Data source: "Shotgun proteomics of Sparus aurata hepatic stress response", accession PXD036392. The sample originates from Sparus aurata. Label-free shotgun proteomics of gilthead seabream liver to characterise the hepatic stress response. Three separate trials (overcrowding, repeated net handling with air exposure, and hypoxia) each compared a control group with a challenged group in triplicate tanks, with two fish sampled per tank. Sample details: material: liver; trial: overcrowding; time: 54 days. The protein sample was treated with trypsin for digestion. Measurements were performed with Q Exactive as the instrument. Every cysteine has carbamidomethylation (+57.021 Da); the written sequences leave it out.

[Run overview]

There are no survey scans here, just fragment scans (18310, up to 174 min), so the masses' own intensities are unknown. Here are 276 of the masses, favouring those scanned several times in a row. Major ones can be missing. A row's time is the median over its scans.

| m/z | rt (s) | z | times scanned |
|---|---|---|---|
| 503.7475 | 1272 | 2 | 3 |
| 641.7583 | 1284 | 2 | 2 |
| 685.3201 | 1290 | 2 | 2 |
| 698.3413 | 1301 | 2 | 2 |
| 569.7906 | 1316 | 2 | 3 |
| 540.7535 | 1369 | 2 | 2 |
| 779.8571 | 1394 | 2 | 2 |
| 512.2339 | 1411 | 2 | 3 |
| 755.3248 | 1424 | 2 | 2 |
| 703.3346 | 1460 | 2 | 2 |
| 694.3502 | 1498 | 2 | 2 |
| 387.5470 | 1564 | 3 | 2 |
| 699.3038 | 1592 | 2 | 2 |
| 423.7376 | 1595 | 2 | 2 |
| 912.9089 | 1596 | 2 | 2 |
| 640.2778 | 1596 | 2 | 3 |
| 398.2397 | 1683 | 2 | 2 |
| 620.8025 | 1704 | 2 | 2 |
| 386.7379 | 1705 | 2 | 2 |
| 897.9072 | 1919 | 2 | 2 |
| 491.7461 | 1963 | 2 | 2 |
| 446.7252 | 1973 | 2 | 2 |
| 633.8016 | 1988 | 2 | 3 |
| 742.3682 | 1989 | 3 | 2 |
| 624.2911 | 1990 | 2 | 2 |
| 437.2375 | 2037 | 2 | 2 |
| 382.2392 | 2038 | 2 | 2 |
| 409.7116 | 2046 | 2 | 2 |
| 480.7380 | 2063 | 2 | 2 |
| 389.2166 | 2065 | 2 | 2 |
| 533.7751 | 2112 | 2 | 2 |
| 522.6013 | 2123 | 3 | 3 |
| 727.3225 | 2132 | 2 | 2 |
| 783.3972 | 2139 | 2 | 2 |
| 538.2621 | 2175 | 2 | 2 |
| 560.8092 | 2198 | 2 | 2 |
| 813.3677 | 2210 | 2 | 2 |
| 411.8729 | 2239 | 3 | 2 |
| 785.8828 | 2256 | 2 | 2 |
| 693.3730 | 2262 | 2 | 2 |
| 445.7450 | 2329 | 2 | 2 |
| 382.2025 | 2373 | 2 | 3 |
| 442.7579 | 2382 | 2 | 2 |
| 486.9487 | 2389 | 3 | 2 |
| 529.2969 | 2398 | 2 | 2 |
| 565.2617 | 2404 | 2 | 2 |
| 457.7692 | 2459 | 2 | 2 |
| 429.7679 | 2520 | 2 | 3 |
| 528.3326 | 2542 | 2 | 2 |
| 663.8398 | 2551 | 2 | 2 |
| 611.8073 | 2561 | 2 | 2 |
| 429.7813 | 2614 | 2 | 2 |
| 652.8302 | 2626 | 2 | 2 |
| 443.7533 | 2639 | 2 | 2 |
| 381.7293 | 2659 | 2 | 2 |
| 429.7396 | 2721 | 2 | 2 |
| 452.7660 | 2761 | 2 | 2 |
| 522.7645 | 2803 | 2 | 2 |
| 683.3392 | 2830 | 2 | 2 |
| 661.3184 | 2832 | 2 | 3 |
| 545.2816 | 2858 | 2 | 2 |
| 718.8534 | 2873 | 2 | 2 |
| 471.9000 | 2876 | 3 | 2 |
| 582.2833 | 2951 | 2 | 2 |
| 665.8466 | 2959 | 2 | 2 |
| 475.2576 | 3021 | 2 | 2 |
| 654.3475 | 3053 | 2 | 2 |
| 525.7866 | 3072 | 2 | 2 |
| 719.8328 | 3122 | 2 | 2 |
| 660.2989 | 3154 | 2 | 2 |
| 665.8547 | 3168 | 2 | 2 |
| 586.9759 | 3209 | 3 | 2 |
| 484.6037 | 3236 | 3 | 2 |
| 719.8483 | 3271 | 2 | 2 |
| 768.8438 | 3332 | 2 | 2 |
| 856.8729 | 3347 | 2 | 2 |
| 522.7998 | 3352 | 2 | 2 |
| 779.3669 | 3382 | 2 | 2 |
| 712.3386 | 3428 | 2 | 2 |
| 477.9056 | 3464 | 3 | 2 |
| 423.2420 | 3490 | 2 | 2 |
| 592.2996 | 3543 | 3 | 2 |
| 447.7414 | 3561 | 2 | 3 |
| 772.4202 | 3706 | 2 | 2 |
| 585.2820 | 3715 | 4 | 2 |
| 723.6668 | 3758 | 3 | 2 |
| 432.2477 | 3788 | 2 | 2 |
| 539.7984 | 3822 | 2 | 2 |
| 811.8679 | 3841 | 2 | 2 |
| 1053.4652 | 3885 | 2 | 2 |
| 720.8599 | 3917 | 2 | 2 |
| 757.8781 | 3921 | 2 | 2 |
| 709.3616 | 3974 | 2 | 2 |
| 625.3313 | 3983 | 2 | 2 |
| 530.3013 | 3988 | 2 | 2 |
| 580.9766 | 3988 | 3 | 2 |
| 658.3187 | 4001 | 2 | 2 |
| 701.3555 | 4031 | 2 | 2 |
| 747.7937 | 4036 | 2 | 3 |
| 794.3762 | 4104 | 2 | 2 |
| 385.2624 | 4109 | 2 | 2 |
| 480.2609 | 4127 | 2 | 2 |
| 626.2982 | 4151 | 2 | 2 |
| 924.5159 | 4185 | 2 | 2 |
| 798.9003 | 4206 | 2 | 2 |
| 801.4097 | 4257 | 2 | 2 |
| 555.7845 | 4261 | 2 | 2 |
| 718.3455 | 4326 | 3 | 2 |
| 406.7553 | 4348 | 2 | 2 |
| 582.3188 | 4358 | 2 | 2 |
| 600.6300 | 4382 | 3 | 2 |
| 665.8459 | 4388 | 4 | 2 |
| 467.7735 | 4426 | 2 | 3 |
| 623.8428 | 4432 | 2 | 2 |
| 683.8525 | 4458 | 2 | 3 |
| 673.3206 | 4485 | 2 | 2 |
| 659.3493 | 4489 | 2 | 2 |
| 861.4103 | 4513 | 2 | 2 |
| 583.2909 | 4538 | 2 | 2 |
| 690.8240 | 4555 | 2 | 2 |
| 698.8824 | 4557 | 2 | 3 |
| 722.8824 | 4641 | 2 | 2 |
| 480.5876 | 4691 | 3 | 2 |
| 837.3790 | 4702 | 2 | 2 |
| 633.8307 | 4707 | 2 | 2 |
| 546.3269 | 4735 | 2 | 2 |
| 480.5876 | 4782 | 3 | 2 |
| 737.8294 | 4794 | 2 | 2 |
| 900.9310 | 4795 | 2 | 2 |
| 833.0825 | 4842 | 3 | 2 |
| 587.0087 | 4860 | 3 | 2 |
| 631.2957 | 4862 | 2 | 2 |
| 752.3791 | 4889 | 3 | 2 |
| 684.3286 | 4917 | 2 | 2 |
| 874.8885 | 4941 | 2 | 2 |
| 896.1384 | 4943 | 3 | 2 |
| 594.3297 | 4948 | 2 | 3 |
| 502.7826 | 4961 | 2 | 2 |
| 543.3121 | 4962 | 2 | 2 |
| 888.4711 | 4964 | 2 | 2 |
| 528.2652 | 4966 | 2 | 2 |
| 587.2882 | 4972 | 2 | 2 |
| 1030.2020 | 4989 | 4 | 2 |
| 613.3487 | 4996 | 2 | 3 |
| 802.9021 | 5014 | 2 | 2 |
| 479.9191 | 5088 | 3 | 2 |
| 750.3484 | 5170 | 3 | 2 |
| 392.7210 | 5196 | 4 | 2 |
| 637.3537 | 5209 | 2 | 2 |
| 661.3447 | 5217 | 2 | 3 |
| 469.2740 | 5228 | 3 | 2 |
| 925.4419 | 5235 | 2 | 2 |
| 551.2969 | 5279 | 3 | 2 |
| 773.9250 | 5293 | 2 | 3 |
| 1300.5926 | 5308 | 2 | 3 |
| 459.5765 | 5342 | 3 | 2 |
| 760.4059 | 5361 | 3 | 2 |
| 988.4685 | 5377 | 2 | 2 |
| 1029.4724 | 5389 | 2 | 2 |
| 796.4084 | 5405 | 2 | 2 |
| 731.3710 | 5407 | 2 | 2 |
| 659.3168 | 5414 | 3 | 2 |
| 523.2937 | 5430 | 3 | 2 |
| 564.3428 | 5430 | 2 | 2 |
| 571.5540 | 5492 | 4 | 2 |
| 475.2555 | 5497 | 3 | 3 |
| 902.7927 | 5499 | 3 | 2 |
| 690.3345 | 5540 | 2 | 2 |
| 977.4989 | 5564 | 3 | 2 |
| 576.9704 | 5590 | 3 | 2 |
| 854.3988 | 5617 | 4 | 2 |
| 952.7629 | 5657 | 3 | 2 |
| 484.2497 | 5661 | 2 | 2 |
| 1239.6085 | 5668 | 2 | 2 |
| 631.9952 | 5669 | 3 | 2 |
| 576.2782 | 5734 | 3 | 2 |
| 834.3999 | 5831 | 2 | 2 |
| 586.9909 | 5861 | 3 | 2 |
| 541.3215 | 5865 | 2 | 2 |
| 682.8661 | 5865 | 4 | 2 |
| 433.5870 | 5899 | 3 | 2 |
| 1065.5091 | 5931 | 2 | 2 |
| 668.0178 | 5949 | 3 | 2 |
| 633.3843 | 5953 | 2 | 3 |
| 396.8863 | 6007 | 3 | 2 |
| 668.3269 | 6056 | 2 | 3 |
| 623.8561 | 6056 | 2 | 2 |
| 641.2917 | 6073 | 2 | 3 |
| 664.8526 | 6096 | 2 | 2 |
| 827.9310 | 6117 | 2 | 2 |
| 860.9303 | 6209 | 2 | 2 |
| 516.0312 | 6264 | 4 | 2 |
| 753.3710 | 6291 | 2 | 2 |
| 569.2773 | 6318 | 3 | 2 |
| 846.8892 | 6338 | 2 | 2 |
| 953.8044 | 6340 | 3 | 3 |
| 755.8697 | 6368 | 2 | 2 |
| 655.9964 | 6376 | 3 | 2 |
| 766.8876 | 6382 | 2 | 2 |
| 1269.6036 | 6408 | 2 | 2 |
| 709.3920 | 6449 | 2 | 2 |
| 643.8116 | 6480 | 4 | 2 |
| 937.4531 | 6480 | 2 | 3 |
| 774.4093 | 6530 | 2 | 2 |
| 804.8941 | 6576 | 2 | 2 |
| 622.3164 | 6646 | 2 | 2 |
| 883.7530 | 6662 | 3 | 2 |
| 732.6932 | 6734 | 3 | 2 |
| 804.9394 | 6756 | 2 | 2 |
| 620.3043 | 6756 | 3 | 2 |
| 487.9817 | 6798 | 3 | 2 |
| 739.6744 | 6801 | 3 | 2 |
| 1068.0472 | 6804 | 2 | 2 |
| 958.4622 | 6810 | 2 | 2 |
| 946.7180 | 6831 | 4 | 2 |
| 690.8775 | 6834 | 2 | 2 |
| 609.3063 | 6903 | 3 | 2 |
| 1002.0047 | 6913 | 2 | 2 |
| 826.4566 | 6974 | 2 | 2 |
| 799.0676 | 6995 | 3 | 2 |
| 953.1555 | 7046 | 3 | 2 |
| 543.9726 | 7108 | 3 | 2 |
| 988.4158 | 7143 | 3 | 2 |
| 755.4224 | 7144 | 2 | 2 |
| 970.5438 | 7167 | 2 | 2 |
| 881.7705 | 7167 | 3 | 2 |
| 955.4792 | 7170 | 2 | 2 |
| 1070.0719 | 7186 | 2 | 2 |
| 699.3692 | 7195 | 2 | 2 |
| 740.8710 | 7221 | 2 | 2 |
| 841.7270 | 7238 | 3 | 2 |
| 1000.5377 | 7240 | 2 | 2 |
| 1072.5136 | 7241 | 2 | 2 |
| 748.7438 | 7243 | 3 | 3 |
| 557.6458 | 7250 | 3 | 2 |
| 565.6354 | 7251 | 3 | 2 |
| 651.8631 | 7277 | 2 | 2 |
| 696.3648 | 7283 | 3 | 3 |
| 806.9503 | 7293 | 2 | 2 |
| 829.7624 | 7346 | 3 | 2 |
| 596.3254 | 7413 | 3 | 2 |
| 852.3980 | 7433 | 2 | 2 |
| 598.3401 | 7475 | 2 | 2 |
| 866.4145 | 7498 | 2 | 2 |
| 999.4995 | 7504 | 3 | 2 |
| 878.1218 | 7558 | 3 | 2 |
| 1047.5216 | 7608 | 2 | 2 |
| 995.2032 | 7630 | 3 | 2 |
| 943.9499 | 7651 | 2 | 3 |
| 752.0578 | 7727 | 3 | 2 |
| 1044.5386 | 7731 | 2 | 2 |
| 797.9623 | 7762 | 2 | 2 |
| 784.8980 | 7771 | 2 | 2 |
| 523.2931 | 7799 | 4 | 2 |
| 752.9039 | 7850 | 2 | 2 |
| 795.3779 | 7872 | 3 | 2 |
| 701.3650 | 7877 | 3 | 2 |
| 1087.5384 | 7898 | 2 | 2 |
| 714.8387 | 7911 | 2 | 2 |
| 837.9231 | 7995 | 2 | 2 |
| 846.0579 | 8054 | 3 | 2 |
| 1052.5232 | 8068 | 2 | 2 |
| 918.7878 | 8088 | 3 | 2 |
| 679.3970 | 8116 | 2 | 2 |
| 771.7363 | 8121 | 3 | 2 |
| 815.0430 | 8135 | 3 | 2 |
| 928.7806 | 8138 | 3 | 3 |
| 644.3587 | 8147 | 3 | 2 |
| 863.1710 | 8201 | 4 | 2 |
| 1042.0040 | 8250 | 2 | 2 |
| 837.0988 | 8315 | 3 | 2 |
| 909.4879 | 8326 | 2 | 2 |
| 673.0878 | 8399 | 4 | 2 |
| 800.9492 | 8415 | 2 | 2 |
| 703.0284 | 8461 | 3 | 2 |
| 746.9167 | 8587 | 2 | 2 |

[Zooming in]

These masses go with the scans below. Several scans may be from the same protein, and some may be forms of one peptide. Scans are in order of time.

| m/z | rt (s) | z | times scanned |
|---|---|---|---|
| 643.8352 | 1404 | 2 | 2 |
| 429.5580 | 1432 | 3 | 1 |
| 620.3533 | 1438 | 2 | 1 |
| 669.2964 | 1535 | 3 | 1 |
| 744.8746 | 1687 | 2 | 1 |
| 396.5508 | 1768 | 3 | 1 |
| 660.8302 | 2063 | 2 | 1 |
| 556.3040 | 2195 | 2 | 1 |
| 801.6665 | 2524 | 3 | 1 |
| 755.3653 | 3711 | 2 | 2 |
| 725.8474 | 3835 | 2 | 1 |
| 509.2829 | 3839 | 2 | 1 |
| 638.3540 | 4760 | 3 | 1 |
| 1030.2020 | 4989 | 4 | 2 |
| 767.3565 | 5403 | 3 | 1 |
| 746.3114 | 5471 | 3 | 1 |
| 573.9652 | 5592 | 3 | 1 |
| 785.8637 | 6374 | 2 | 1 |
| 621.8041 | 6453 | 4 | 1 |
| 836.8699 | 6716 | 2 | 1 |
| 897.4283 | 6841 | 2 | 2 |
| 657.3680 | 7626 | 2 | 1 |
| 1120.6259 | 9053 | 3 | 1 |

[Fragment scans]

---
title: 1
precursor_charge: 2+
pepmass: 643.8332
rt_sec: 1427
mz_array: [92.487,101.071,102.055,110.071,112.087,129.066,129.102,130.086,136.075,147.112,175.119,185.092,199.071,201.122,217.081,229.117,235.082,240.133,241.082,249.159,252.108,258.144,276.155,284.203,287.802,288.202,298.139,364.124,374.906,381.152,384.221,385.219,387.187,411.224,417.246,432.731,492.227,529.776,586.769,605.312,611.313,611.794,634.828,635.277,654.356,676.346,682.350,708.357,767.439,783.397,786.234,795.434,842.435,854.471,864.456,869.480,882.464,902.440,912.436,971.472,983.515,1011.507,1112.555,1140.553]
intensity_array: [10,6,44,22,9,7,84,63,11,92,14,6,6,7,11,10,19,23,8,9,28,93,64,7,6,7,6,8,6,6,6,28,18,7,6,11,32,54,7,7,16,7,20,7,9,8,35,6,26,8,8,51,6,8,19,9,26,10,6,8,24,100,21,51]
What each peak is: 102.055 immonium E, 112.087 immonium R-NH3, 129.102 y1-H2O, 130.086 y1-NH3, 147.112 y1, 199.071 int(SE-H2O), 201.122 a2, 217.081 int(SE), 229.117 b2, 258.144 y2-H2O, 276.155 y2, 298.139 int(PEA), 385.219 b3, 387.187 y3-H2O, 411.224 int(PEAI), 432.731 b8-H2O^2+, 492.227 y4, 529.776 y9^2+, 605.312 y5, 611.313 b5, 634.828 precursor-H2O^2+, 654.356 a6, 676.346 y6, 682.350 b6, 767.439 a7, 795.434 b7, 854.471 a8, 864.456 b8-H2O, 882.464 b8, 902.440 y8, 983.515 a9, 1011.507 b9, 1112.555 a10, 1140.553 b10
Peptide matches: {"IDRPEAISEEK": "99%"}

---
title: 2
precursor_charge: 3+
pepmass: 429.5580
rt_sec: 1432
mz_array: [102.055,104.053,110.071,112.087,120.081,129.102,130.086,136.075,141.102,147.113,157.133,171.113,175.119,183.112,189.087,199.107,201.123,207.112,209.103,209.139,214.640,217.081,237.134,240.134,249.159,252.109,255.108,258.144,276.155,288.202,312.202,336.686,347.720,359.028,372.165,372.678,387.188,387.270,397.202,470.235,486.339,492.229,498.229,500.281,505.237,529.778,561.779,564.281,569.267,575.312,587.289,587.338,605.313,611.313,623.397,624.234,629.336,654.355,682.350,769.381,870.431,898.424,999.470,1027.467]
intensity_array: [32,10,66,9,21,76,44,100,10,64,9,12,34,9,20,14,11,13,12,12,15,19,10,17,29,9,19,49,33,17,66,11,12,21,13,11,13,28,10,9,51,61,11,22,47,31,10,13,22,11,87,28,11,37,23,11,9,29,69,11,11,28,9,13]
The same neutral mass as scan 1, in a different charge state and at about the same time. Shared peaks include scan 1's b5, b6, y1, y2, y4, y5 and y9^2+.
What each peak is: 102.055 immonium E, 112.087 immonium R-NH3, 129.102 y1-H2O, 130.086 y1-NH3, 147.113 y1, 201.123 a2, 258.144 y2-H2O, 276.155 y2, 387.188 y3-H2O, 492.229 y4, 498.229 int(DRPE), 529.778 y9^2+, 561.779 b10-H2O^2+, 587.289 y10^2+, 605.313 y5, 611.313 b5, 654.355 a6, 682.350 b6
Peptide matches: {"IDRPEAISEEK": "99%"}

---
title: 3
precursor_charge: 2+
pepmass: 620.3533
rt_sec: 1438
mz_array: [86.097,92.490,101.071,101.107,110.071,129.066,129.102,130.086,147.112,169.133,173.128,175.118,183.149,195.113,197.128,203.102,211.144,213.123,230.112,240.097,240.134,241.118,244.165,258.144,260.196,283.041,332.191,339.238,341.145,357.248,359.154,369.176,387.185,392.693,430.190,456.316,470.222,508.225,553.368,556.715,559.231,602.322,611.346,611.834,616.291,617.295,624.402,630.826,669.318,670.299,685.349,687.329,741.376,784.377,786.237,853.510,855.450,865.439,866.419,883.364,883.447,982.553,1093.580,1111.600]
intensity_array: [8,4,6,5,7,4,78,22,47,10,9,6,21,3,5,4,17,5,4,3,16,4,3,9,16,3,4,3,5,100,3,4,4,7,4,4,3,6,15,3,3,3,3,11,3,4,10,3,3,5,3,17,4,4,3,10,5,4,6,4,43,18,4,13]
What each peak is: 86.097 immonium L/I, 101.071 immonium Q, 101.107 a1, 129.102 y1-H2O, 130.086 y1-NH3, 147.112 y1, 169.133 int(PV-CO), 183.149 int(PL-CO), 197.128 int(PV), 211.144 int(PL), 230.112 int(TQ), 240.134 b2-H2O, 241.118 b2-NH3, 258.144 b2, 260.196 y2, 339.238 y3-H2O, 341.145 int(ETQ-H2O), 357.248 y3, 359.154 int(ETQ), 369.176 b3-H2O, 387.185 b3, 392.693 b7^2+, 430.190 int(ETQA), 456.316 y4, 470.222 b4-H2O, 553.368 y5, 611.346 precursor-H2O^2+, 611.834 precursor-NH3^2+, 616.291 b5, 624.402 y6, 669.318 b6-H2O, 670.299 b6-NH3, 687.329 b6, 784.377 b7, 853.510 y8, 855.450 a8, 865.439 b8-H2O, 866.419 b8-NH3, 883.447 b8, 982.553 y9, 1093.580 b10, 1111.600 y10
Peptide matches: {"KEETQAPVPLK": "99%"}

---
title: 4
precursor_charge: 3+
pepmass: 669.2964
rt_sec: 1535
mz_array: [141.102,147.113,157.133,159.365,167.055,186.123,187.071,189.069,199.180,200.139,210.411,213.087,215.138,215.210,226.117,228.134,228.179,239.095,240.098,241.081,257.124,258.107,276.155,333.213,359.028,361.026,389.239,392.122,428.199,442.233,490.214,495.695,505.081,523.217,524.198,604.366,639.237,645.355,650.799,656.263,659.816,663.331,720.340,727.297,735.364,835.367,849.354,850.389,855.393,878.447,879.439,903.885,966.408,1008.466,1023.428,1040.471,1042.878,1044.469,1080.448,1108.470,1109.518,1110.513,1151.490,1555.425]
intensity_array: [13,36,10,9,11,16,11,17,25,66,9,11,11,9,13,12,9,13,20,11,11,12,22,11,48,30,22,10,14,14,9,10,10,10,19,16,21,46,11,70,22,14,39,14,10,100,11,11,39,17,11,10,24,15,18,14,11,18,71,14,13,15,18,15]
What each peak is: 147.113 y1, 200.139 b2, 226.117 int(PAG), 276.155 y2, 389.239 y3, 428.199 b9^2+, 720.340 y6, 835.367 y7, 855.393 b9, 966.408 y8, 1023.428 y9, 1040.471 b12, 1080.448 y10, 1151.490 y11
Peptide matches: {"AKPAGNSNDAGGMDDTDLEK": "99%"}

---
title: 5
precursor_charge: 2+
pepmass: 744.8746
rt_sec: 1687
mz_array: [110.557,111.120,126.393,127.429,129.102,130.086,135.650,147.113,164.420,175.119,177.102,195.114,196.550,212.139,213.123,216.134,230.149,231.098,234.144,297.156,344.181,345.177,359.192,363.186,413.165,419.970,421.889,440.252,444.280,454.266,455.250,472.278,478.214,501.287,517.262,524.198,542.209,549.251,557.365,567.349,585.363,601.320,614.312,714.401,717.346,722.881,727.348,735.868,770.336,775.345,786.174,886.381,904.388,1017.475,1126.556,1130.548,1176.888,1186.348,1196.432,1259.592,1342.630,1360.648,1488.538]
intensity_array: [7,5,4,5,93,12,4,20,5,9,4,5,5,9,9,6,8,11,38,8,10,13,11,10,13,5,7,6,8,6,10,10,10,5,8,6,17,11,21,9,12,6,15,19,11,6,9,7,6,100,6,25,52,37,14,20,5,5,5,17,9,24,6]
What each peak is: 129.102 y1-H2O, 130.086 y1-NH3, 147.113 y1, 212.139 b2-H2O, 213.123 b2-NH3, 216.134 y2-H2O, 230.149 b2, 231.098 int(TE), 234.144 y2, 344.181 int(TEL), 345.177 y3-H2O, 359.192 b3, 363.186 y3, 413.165 int(PEAD), 444.280 a4, 454.266 b4-H2O, 455.250 b4-NH3, 472.278 b4, 478.214 y4, 542.209 int(PEADE), 549.251 y5, 557.365 a5, 567.349 b5-H2O, 585.363 b5, 714.401 b6, 735.868 precursor-H2O^2+, 775.345 y7, 886.381 y8-H2O, 904.388 y8, 1017.475 y9, 1126.556 b10, 1130.548 y10, 1259.592 y11, 1342.630 b12, 1360.648 y12
Peptide matches: {"KTELIEPEADESK": "99%"}

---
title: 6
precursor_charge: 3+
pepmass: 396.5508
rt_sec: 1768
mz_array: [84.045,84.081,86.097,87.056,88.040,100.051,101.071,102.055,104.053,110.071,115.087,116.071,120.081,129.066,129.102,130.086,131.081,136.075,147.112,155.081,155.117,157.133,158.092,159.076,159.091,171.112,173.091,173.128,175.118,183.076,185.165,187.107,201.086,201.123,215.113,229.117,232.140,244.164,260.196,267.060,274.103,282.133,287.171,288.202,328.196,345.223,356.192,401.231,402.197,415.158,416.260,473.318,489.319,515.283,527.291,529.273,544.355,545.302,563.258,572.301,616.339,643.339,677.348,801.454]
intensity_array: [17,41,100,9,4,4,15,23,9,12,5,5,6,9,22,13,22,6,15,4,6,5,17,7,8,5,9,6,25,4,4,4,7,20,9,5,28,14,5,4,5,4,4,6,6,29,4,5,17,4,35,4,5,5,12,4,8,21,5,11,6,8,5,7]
What each peak is: 84.045 immonium E-H2O, 84.081 immonium K-NH3, 86.097 immonium L/I, 101.071 immonium Q, 102.055 immonium E, 131.081 a2, 158.092 y1-NH3, 159.076 b2, 175.118 y1, 288.202 y2, 401.231 y6^2+, 515.283 b5, 527.291 y4-H2O, 545.302 y4, 643.339 b6, 801.454 y6
Peptide matches: {"SAVEKQQELR": "85%"}

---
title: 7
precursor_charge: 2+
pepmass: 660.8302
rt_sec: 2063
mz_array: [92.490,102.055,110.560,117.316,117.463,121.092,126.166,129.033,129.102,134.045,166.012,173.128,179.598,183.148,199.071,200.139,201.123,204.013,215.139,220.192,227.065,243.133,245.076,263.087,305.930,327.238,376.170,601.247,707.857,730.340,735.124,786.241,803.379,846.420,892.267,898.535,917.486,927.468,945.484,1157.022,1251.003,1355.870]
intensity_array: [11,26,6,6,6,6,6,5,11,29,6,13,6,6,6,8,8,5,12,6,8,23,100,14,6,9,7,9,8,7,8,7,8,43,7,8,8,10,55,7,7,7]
What each peak is: 102.055 immonium E, 215.139 b2, 846.420 y6
Peptide matches: {"TLYPQEEERR": "60%"}

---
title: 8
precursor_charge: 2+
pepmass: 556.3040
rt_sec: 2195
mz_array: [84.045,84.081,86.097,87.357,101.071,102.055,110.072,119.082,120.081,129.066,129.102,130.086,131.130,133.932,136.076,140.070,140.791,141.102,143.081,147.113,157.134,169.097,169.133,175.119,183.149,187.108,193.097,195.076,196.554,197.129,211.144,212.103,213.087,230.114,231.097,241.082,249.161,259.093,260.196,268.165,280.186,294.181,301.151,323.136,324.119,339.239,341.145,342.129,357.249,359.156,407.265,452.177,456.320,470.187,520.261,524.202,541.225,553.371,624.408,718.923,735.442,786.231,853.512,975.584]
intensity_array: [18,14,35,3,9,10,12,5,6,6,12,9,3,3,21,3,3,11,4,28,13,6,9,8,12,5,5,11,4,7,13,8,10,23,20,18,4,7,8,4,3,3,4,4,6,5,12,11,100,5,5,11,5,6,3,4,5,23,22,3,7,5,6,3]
Against scan 3, this peptide measures about 128.10 Da lighter. Recurring here: scan 3's y1, y2, y3, y4, y5, y6 and y8. Shifted by that mass: that scan's b3 to 259.093 (b2 here).
What each peak is: 84.045 immonium E-H2O, 84.081 immonium K-NH3, 86.097 immonium L/I, 101.071 immonium Q, 102.055 a1, 129.102 y1-H2O, 130.086 y1-NH3, 141.102 int(AP-CO), 147.113 y1, 169.097 int(AP), 169.133 int(PV-CO), 183.149 int(PL-CO), 197.129 int(PV), 211.144 int(PL), 212.103 int(TQ-H2O), 230.114 int(TQ), 231.097 a2, 241.082 b2-H2O, 259.093 b2, 260.196 y2, 268.165 int(APV), 294.181 int(PVP), 301.151 int(TQA), 339.239 y3-H2O, 341.145 int(ETQ-H2O), 342.129 b3-H2O, 357.249 y3, 359.156 int(ETQ), 407.265 int(PVPL), 456.320 y4, 470.187 b4-H2O, 541.225 b5-H2O, 553.371 y5, 624.408 y6, 735.442 y7-NH3, 853.512 y8
Peptide matches: {"EETQAPVPLK": "99%"}

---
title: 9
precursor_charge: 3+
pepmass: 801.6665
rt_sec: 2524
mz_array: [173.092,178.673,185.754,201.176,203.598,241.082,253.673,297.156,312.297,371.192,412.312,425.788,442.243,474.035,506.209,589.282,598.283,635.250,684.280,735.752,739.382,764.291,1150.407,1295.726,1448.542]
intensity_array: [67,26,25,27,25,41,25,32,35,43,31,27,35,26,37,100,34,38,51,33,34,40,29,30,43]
What each peak is: 173.092 b2, 297.156 int(PAQ), 506.209 y4, 635.250 y5, 684.280 int(PAQEEE), 764.291 y6, 1448.542 y12
Peptide matches: {"TAVPAQEEEPAEEEEEEDEDK": "90%"}

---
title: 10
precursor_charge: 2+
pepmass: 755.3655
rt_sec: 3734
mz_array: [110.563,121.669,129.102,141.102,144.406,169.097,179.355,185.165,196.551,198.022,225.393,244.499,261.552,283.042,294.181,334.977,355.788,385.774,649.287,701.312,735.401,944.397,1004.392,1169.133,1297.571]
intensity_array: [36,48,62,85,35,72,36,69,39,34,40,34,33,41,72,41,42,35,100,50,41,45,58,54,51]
What each peak is: 129.102 y1-H2O, 185.165 a2, 294.181 y2, 649.287 y12^2+, 701.312 y5, 944.397 y8, 1297.571 y12
Peptide matches: {"IVPAGQGADYEDFK": "90%"}

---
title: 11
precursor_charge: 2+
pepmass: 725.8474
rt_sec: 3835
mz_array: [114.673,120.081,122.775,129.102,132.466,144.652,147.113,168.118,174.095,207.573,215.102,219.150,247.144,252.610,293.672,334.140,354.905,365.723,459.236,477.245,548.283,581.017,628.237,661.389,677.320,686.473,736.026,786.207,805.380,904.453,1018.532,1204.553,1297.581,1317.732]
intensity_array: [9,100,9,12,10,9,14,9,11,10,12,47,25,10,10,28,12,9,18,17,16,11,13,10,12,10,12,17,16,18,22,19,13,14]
What each peak is: nothing assigned
Peptide matches: none found

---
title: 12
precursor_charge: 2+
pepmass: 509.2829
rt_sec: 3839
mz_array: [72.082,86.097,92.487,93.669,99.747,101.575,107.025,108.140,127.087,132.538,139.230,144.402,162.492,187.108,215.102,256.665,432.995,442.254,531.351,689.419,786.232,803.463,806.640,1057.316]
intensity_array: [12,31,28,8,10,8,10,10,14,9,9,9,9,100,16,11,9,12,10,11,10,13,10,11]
What each peak is: 72.082 immonium V, 86.097 immonium L/I, 187.108 a2, 215.102 b2, 531.351 y5, 689.419 y7, 803.463 y8
Peptide matches: {"DVNSAIASIK": "90%"}

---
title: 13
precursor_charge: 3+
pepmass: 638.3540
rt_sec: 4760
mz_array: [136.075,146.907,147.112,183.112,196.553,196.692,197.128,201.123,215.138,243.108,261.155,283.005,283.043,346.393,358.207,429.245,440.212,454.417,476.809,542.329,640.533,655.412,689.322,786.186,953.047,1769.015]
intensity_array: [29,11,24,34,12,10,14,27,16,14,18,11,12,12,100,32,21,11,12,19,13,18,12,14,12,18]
What each peak is: 147.112 y1, 197.128 b2-H2O, 215.138 b2, 243.108 int(NQ), 261.155 y3, 358.207 y4, 429.245 y5, 440.212 int(PGAVD), 542.329 y6, 655.412 y7
Peptide matches: {"ITKPGAVDFSNQLLAPGGK": "90%"}

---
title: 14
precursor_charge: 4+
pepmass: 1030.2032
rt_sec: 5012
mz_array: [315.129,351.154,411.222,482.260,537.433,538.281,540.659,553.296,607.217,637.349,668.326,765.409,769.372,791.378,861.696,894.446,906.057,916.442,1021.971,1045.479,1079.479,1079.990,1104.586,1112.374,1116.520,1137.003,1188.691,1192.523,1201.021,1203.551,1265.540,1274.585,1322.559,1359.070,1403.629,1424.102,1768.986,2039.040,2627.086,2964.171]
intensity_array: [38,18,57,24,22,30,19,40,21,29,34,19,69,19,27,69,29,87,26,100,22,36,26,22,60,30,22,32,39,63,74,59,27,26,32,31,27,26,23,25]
What each peak is: 315.129 int(NAE), 411.222 y3, 482.260 y4, 538.281 b5, 553.296 y5, 637.349 b6, 668.326 y6, 765.409 b7, 769.372 y7, 894.446 b8, 916.442 y8, 1021.971 b18^2+, 1045.479 y9, 1104.586 b10, 1116.520 y10, 1201.021 b21^2+, 1203.551 y11, 1265.540 b22^2+, 1274.585 y12, 1322.559 b23^2+, 1403.629 y13, 2627.086 b23-NH3
Peptide matches: {"VMVAHVQEPLNAENEHDENDEENAEASAEFTDAATYK": "98%"}

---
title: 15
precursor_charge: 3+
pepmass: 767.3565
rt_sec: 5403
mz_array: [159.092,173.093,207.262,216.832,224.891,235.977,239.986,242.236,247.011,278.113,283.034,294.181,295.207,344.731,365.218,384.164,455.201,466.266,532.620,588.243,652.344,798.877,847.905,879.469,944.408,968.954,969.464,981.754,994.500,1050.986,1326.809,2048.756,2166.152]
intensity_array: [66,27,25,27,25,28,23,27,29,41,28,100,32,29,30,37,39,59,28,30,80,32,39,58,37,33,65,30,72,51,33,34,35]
What each peak is: 159.092 immonium W, 173.093 a2, 278.113 int(YN), 294.181 y2, 365.218 y3, 466.266 y4, 588.243 b5-H2O, 652.344 y5, 847.905 y14^2+, 879.469 y7, 968.954 y16^2+, 994.500 y8
Peptide matches: {"EAYNQVRDDNTDINWTAFK": "90%"}

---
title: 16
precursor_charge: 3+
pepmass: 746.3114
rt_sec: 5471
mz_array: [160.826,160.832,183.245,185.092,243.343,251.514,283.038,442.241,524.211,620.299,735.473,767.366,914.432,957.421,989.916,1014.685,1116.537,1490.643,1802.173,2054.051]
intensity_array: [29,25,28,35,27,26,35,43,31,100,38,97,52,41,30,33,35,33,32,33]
What each peak is: 620.299 y6, 767.366 y7, 914.432 y8, 1116.537 y10
Peptide matches: {"QSGSCHDDSFTTFFSETGAR": "60%"}

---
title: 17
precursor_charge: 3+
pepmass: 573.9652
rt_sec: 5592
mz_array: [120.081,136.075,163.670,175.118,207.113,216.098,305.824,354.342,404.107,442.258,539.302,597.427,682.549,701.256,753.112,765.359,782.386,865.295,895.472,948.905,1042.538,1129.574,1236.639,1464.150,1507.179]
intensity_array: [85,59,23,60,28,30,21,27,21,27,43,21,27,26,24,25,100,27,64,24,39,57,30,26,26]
What each peak is: 120.081 immonium F, 136.075 immonium Y, 175.118 y1, 216.098 int(SQ), 539.302 y4, 765.359 y6-NH3, 782.386 y6, 895.472 y7, 1042.538 y8, 1129.574 y9
Peptide matches: {"VSQYLSFINENIHR": "90%"}

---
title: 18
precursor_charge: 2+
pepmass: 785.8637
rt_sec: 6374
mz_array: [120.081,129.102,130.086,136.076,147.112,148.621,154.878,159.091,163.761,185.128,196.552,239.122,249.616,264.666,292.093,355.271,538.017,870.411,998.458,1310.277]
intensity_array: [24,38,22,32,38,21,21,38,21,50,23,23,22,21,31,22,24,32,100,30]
What each peak is: 120.081 immonium F, 129.102 y1-H2O, 130.086 y1-NH3, 147.112 y1, 159.091 immonium W, 185.128 b2, 870.411 y8, 998.458 y10
Peptide matches: {"LADSWGAAFMESSAK": "90%"}

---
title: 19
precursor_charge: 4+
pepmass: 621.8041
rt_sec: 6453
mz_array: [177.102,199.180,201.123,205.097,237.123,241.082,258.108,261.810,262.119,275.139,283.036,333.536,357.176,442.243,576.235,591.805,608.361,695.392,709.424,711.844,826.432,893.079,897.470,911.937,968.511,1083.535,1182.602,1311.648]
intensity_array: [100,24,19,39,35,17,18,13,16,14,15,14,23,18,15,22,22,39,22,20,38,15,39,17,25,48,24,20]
What each peak is: 177.102 a2, 201.123 int(VT), 205.097 b2, 258.108 int(QE), 262.119 b3, 357.176 int(VQE), 591.805 y11^2+, 608.361 y5, 695.392 y6, 711.844 y13-NH3^2+, 826.432 y7, 897.470 y8, 968.511 y9, 1083.535 y10, 1182.602 y11, 1311.648 y12
Peptide matches: {"GFGFVTYSSVQEVDAAMSARPHK": "90%"}

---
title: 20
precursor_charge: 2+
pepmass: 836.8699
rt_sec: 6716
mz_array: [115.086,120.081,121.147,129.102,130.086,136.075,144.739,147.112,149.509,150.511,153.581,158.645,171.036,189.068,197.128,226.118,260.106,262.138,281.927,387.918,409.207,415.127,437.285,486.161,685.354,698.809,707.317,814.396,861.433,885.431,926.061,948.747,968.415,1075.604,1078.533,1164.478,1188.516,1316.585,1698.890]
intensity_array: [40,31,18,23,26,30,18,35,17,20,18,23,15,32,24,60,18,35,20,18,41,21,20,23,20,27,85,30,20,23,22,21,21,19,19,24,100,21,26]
What each peak is: 120.081 immonium F, 129.102 y1-H2O, 130.086 y1-NH3, 136.075 immonium Y, 147.112 y1, 189.068 b2, 226.118 int(PQ), 260.106 b3, 262.138 y2, 409.207 y3, 685.354 y5, 698.809 y12-NH3^2+, 707.317 y12^2+, 814.396 y6, 885.431 y7, 1188.516 y10, 1316.585 y11
Peptide matches: {"MGAPQN(+0.98)GMAEYLFDK": "95%"}

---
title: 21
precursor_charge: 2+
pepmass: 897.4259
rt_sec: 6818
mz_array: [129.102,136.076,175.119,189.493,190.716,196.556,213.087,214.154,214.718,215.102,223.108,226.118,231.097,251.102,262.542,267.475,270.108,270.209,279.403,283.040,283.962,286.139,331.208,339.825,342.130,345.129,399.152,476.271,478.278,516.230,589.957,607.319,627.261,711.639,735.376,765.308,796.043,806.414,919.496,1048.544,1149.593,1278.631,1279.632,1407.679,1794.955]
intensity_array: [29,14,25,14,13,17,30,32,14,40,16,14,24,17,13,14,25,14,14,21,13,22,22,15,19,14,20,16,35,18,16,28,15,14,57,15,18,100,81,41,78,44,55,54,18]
What each peak is: 175.119 y1, 213.087 int(TE-H2O), 215.102 b2, 231.097 int(TE), 286.139 b3, 331.208 y3, 478.278 y4, 516.230 b5, 607.319 y5, 627.261 b6-H2O, 735.376 y6, 806.414 y7, 919.496 y8, 1048.544 y9, 1149.593 y10, 1278.631 y11, 1279.632 y11 isotope, 1407.679 y12
Peptide matches: {"VDATEETELAQEFGVR": "90%"}

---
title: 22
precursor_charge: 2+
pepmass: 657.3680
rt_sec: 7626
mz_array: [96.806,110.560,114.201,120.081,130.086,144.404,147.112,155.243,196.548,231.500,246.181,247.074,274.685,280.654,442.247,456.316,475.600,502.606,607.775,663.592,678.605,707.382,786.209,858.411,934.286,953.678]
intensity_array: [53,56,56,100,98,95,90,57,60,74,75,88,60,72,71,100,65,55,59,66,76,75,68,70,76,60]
What each peak is: 120.081 immonium F, 130.086 y1-NH3, 147.112 y1, 246.181 y2, 247.074 b2, 456.316 y4, 858.411 b7
Peptide matches: {"DMLTHFLPLVK": "90%"}

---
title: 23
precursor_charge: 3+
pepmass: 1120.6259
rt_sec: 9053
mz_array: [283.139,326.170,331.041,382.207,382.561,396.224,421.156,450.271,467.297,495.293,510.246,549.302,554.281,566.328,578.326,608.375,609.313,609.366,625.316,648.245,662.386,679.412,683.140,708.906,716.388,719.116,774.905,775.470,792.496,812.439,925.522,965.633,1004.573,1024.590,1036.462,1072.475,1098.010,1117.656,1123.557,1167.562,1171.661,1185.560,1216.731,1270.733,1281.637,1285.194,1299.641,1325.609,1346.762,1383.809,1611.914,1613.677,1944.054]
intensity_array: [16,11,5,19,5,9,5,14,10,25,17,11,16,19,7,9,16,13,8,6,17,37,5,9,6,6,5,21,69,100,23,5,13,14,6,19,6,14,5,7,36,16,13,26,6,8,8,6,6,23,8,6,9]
What each peak is: 283.139 int(PAN), 326.170 int(IPD), 382.207 int(PANV), 396.224 b4, 450.271 y4, 467.297 a5, 495.293 b5, 510.246 int(PHQF), 554.281 int(PDLVE), 566.328 int(PANVLA), 578.326 y5, 608.375 b6, 609.313 int(PHQFV), 625.316 int(PDLVEA), 662.386 b7-NH3, 679.412 b7, 775.470 b8-NH3, 792.496 b8, 812.439 y7, 925.522 y8, 1004.573 b10, 1024.590 y9, 1117.656 b11, 1171.661 y10, 1216.731 b12, 1270.733 y11, 1383.809 y12, 1611.914 y14, 1944.054 y18
Peptide matches: {"LPANVLAIPDLVEASSSADILVFVIPHQFVGK": "98%"}

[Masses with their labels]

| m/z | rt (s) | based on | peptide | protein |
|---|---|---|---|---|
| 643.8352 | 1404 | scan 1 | IDRPEAISEEK | sar1b |
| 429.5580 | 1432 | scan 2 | IDRPEAISEEK | sar1b |
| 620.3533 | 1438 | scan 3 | KEETQAPVPLK | SERBP1 |
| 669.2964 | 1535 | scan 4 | AKPAGNSNDAGGMDDTDLEK | vaspb |
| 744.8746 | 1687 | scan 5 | KTELIEPEADESK | SERBP1 |
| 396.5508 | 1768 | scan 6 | SAVEKQQELR | CEP131 |
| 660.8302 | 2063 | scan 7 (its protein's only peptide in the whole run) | TLYPQEEERR (uncertain) | Uncharacterized protein (A0A671V2D9), if the peptide is right (rests on one peptide) |
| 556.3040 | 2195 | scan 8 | EETQAPVPLK | SERBP1 |
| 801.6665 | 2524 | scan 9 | TAVPAQEEEPAEEEEEEDEDK | EIF4G1 |
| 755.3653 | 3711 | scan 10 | IVPAGQGADYEDFK | COTL1 |
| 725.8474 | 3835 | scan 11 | unknown | - |
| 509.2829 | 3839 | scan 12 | DVNSAIASIK | a variant or close relative of Tubulin alpha chain (A0A671UZ00) |
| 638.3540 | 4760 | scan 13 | ITKPGAVDFSNQLLAPGGK | EIF4G1 |
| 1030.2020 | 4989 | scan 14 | VMVAHVQEPLNAENEHDENDEENAEASAEFTDAATYK | MSN |
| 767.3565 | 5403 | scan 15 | EAYNQVRDDNTDINWTAFK | COTL1 |
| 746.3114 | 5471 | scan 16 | QSGSCHDDSFTTFFSETGAR (uncertain) | a variant or close relative of Tubulin alpha chain (A0A671UZ00), if the peptide is right |
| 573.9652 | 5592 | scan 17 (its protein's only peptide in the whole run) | VSQYLSFINENIHR | Tryptase-like (A0A671U7T3) (rests on one peptide) |
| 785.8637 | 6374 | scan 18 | LADSWGAAFMESSAK | rhebl1 |
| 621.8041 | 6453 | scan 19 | GFGFVTYSSVQEVDAAMSARPHK | HNRNPA1L2 |
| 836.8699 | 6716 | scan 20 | MGAPQN(+0.98)GMAEYLFDK | fth1a |
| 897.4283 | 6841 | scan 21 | VDATEETELAQEFGVR | P4HB |
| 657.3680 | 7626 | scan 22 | DMLTHFLPLVK | carbonyl reductase (NADPH) (K7P680) |
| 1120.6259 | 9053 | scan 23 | LPANVLAIPDLVEASSSADILVFVIPHQFVGK | GPD1 |

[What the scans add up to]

- Scans 3, 5 and 8: 3 peptides of SERPINE1 mRNA binding protein 1a (SERBP1, A0A671W122). These scans cover residues 73-83 and 303-315 of its 406 residues.
- Scans 9 and 13: 2 peptides of Eukaryotic translation initiation factor 4 gamma, 1a (EIF4G1, A0A671UT41). These scans cover residues 592-612 and 1219-1237 of its 1791 residues.
- Scans 10 and 15: 2 peptides of Coactosin-like protein (COTL1, A0A671UQZ4). These scans cover residues 12-30 and 36-49 of its 142 residues.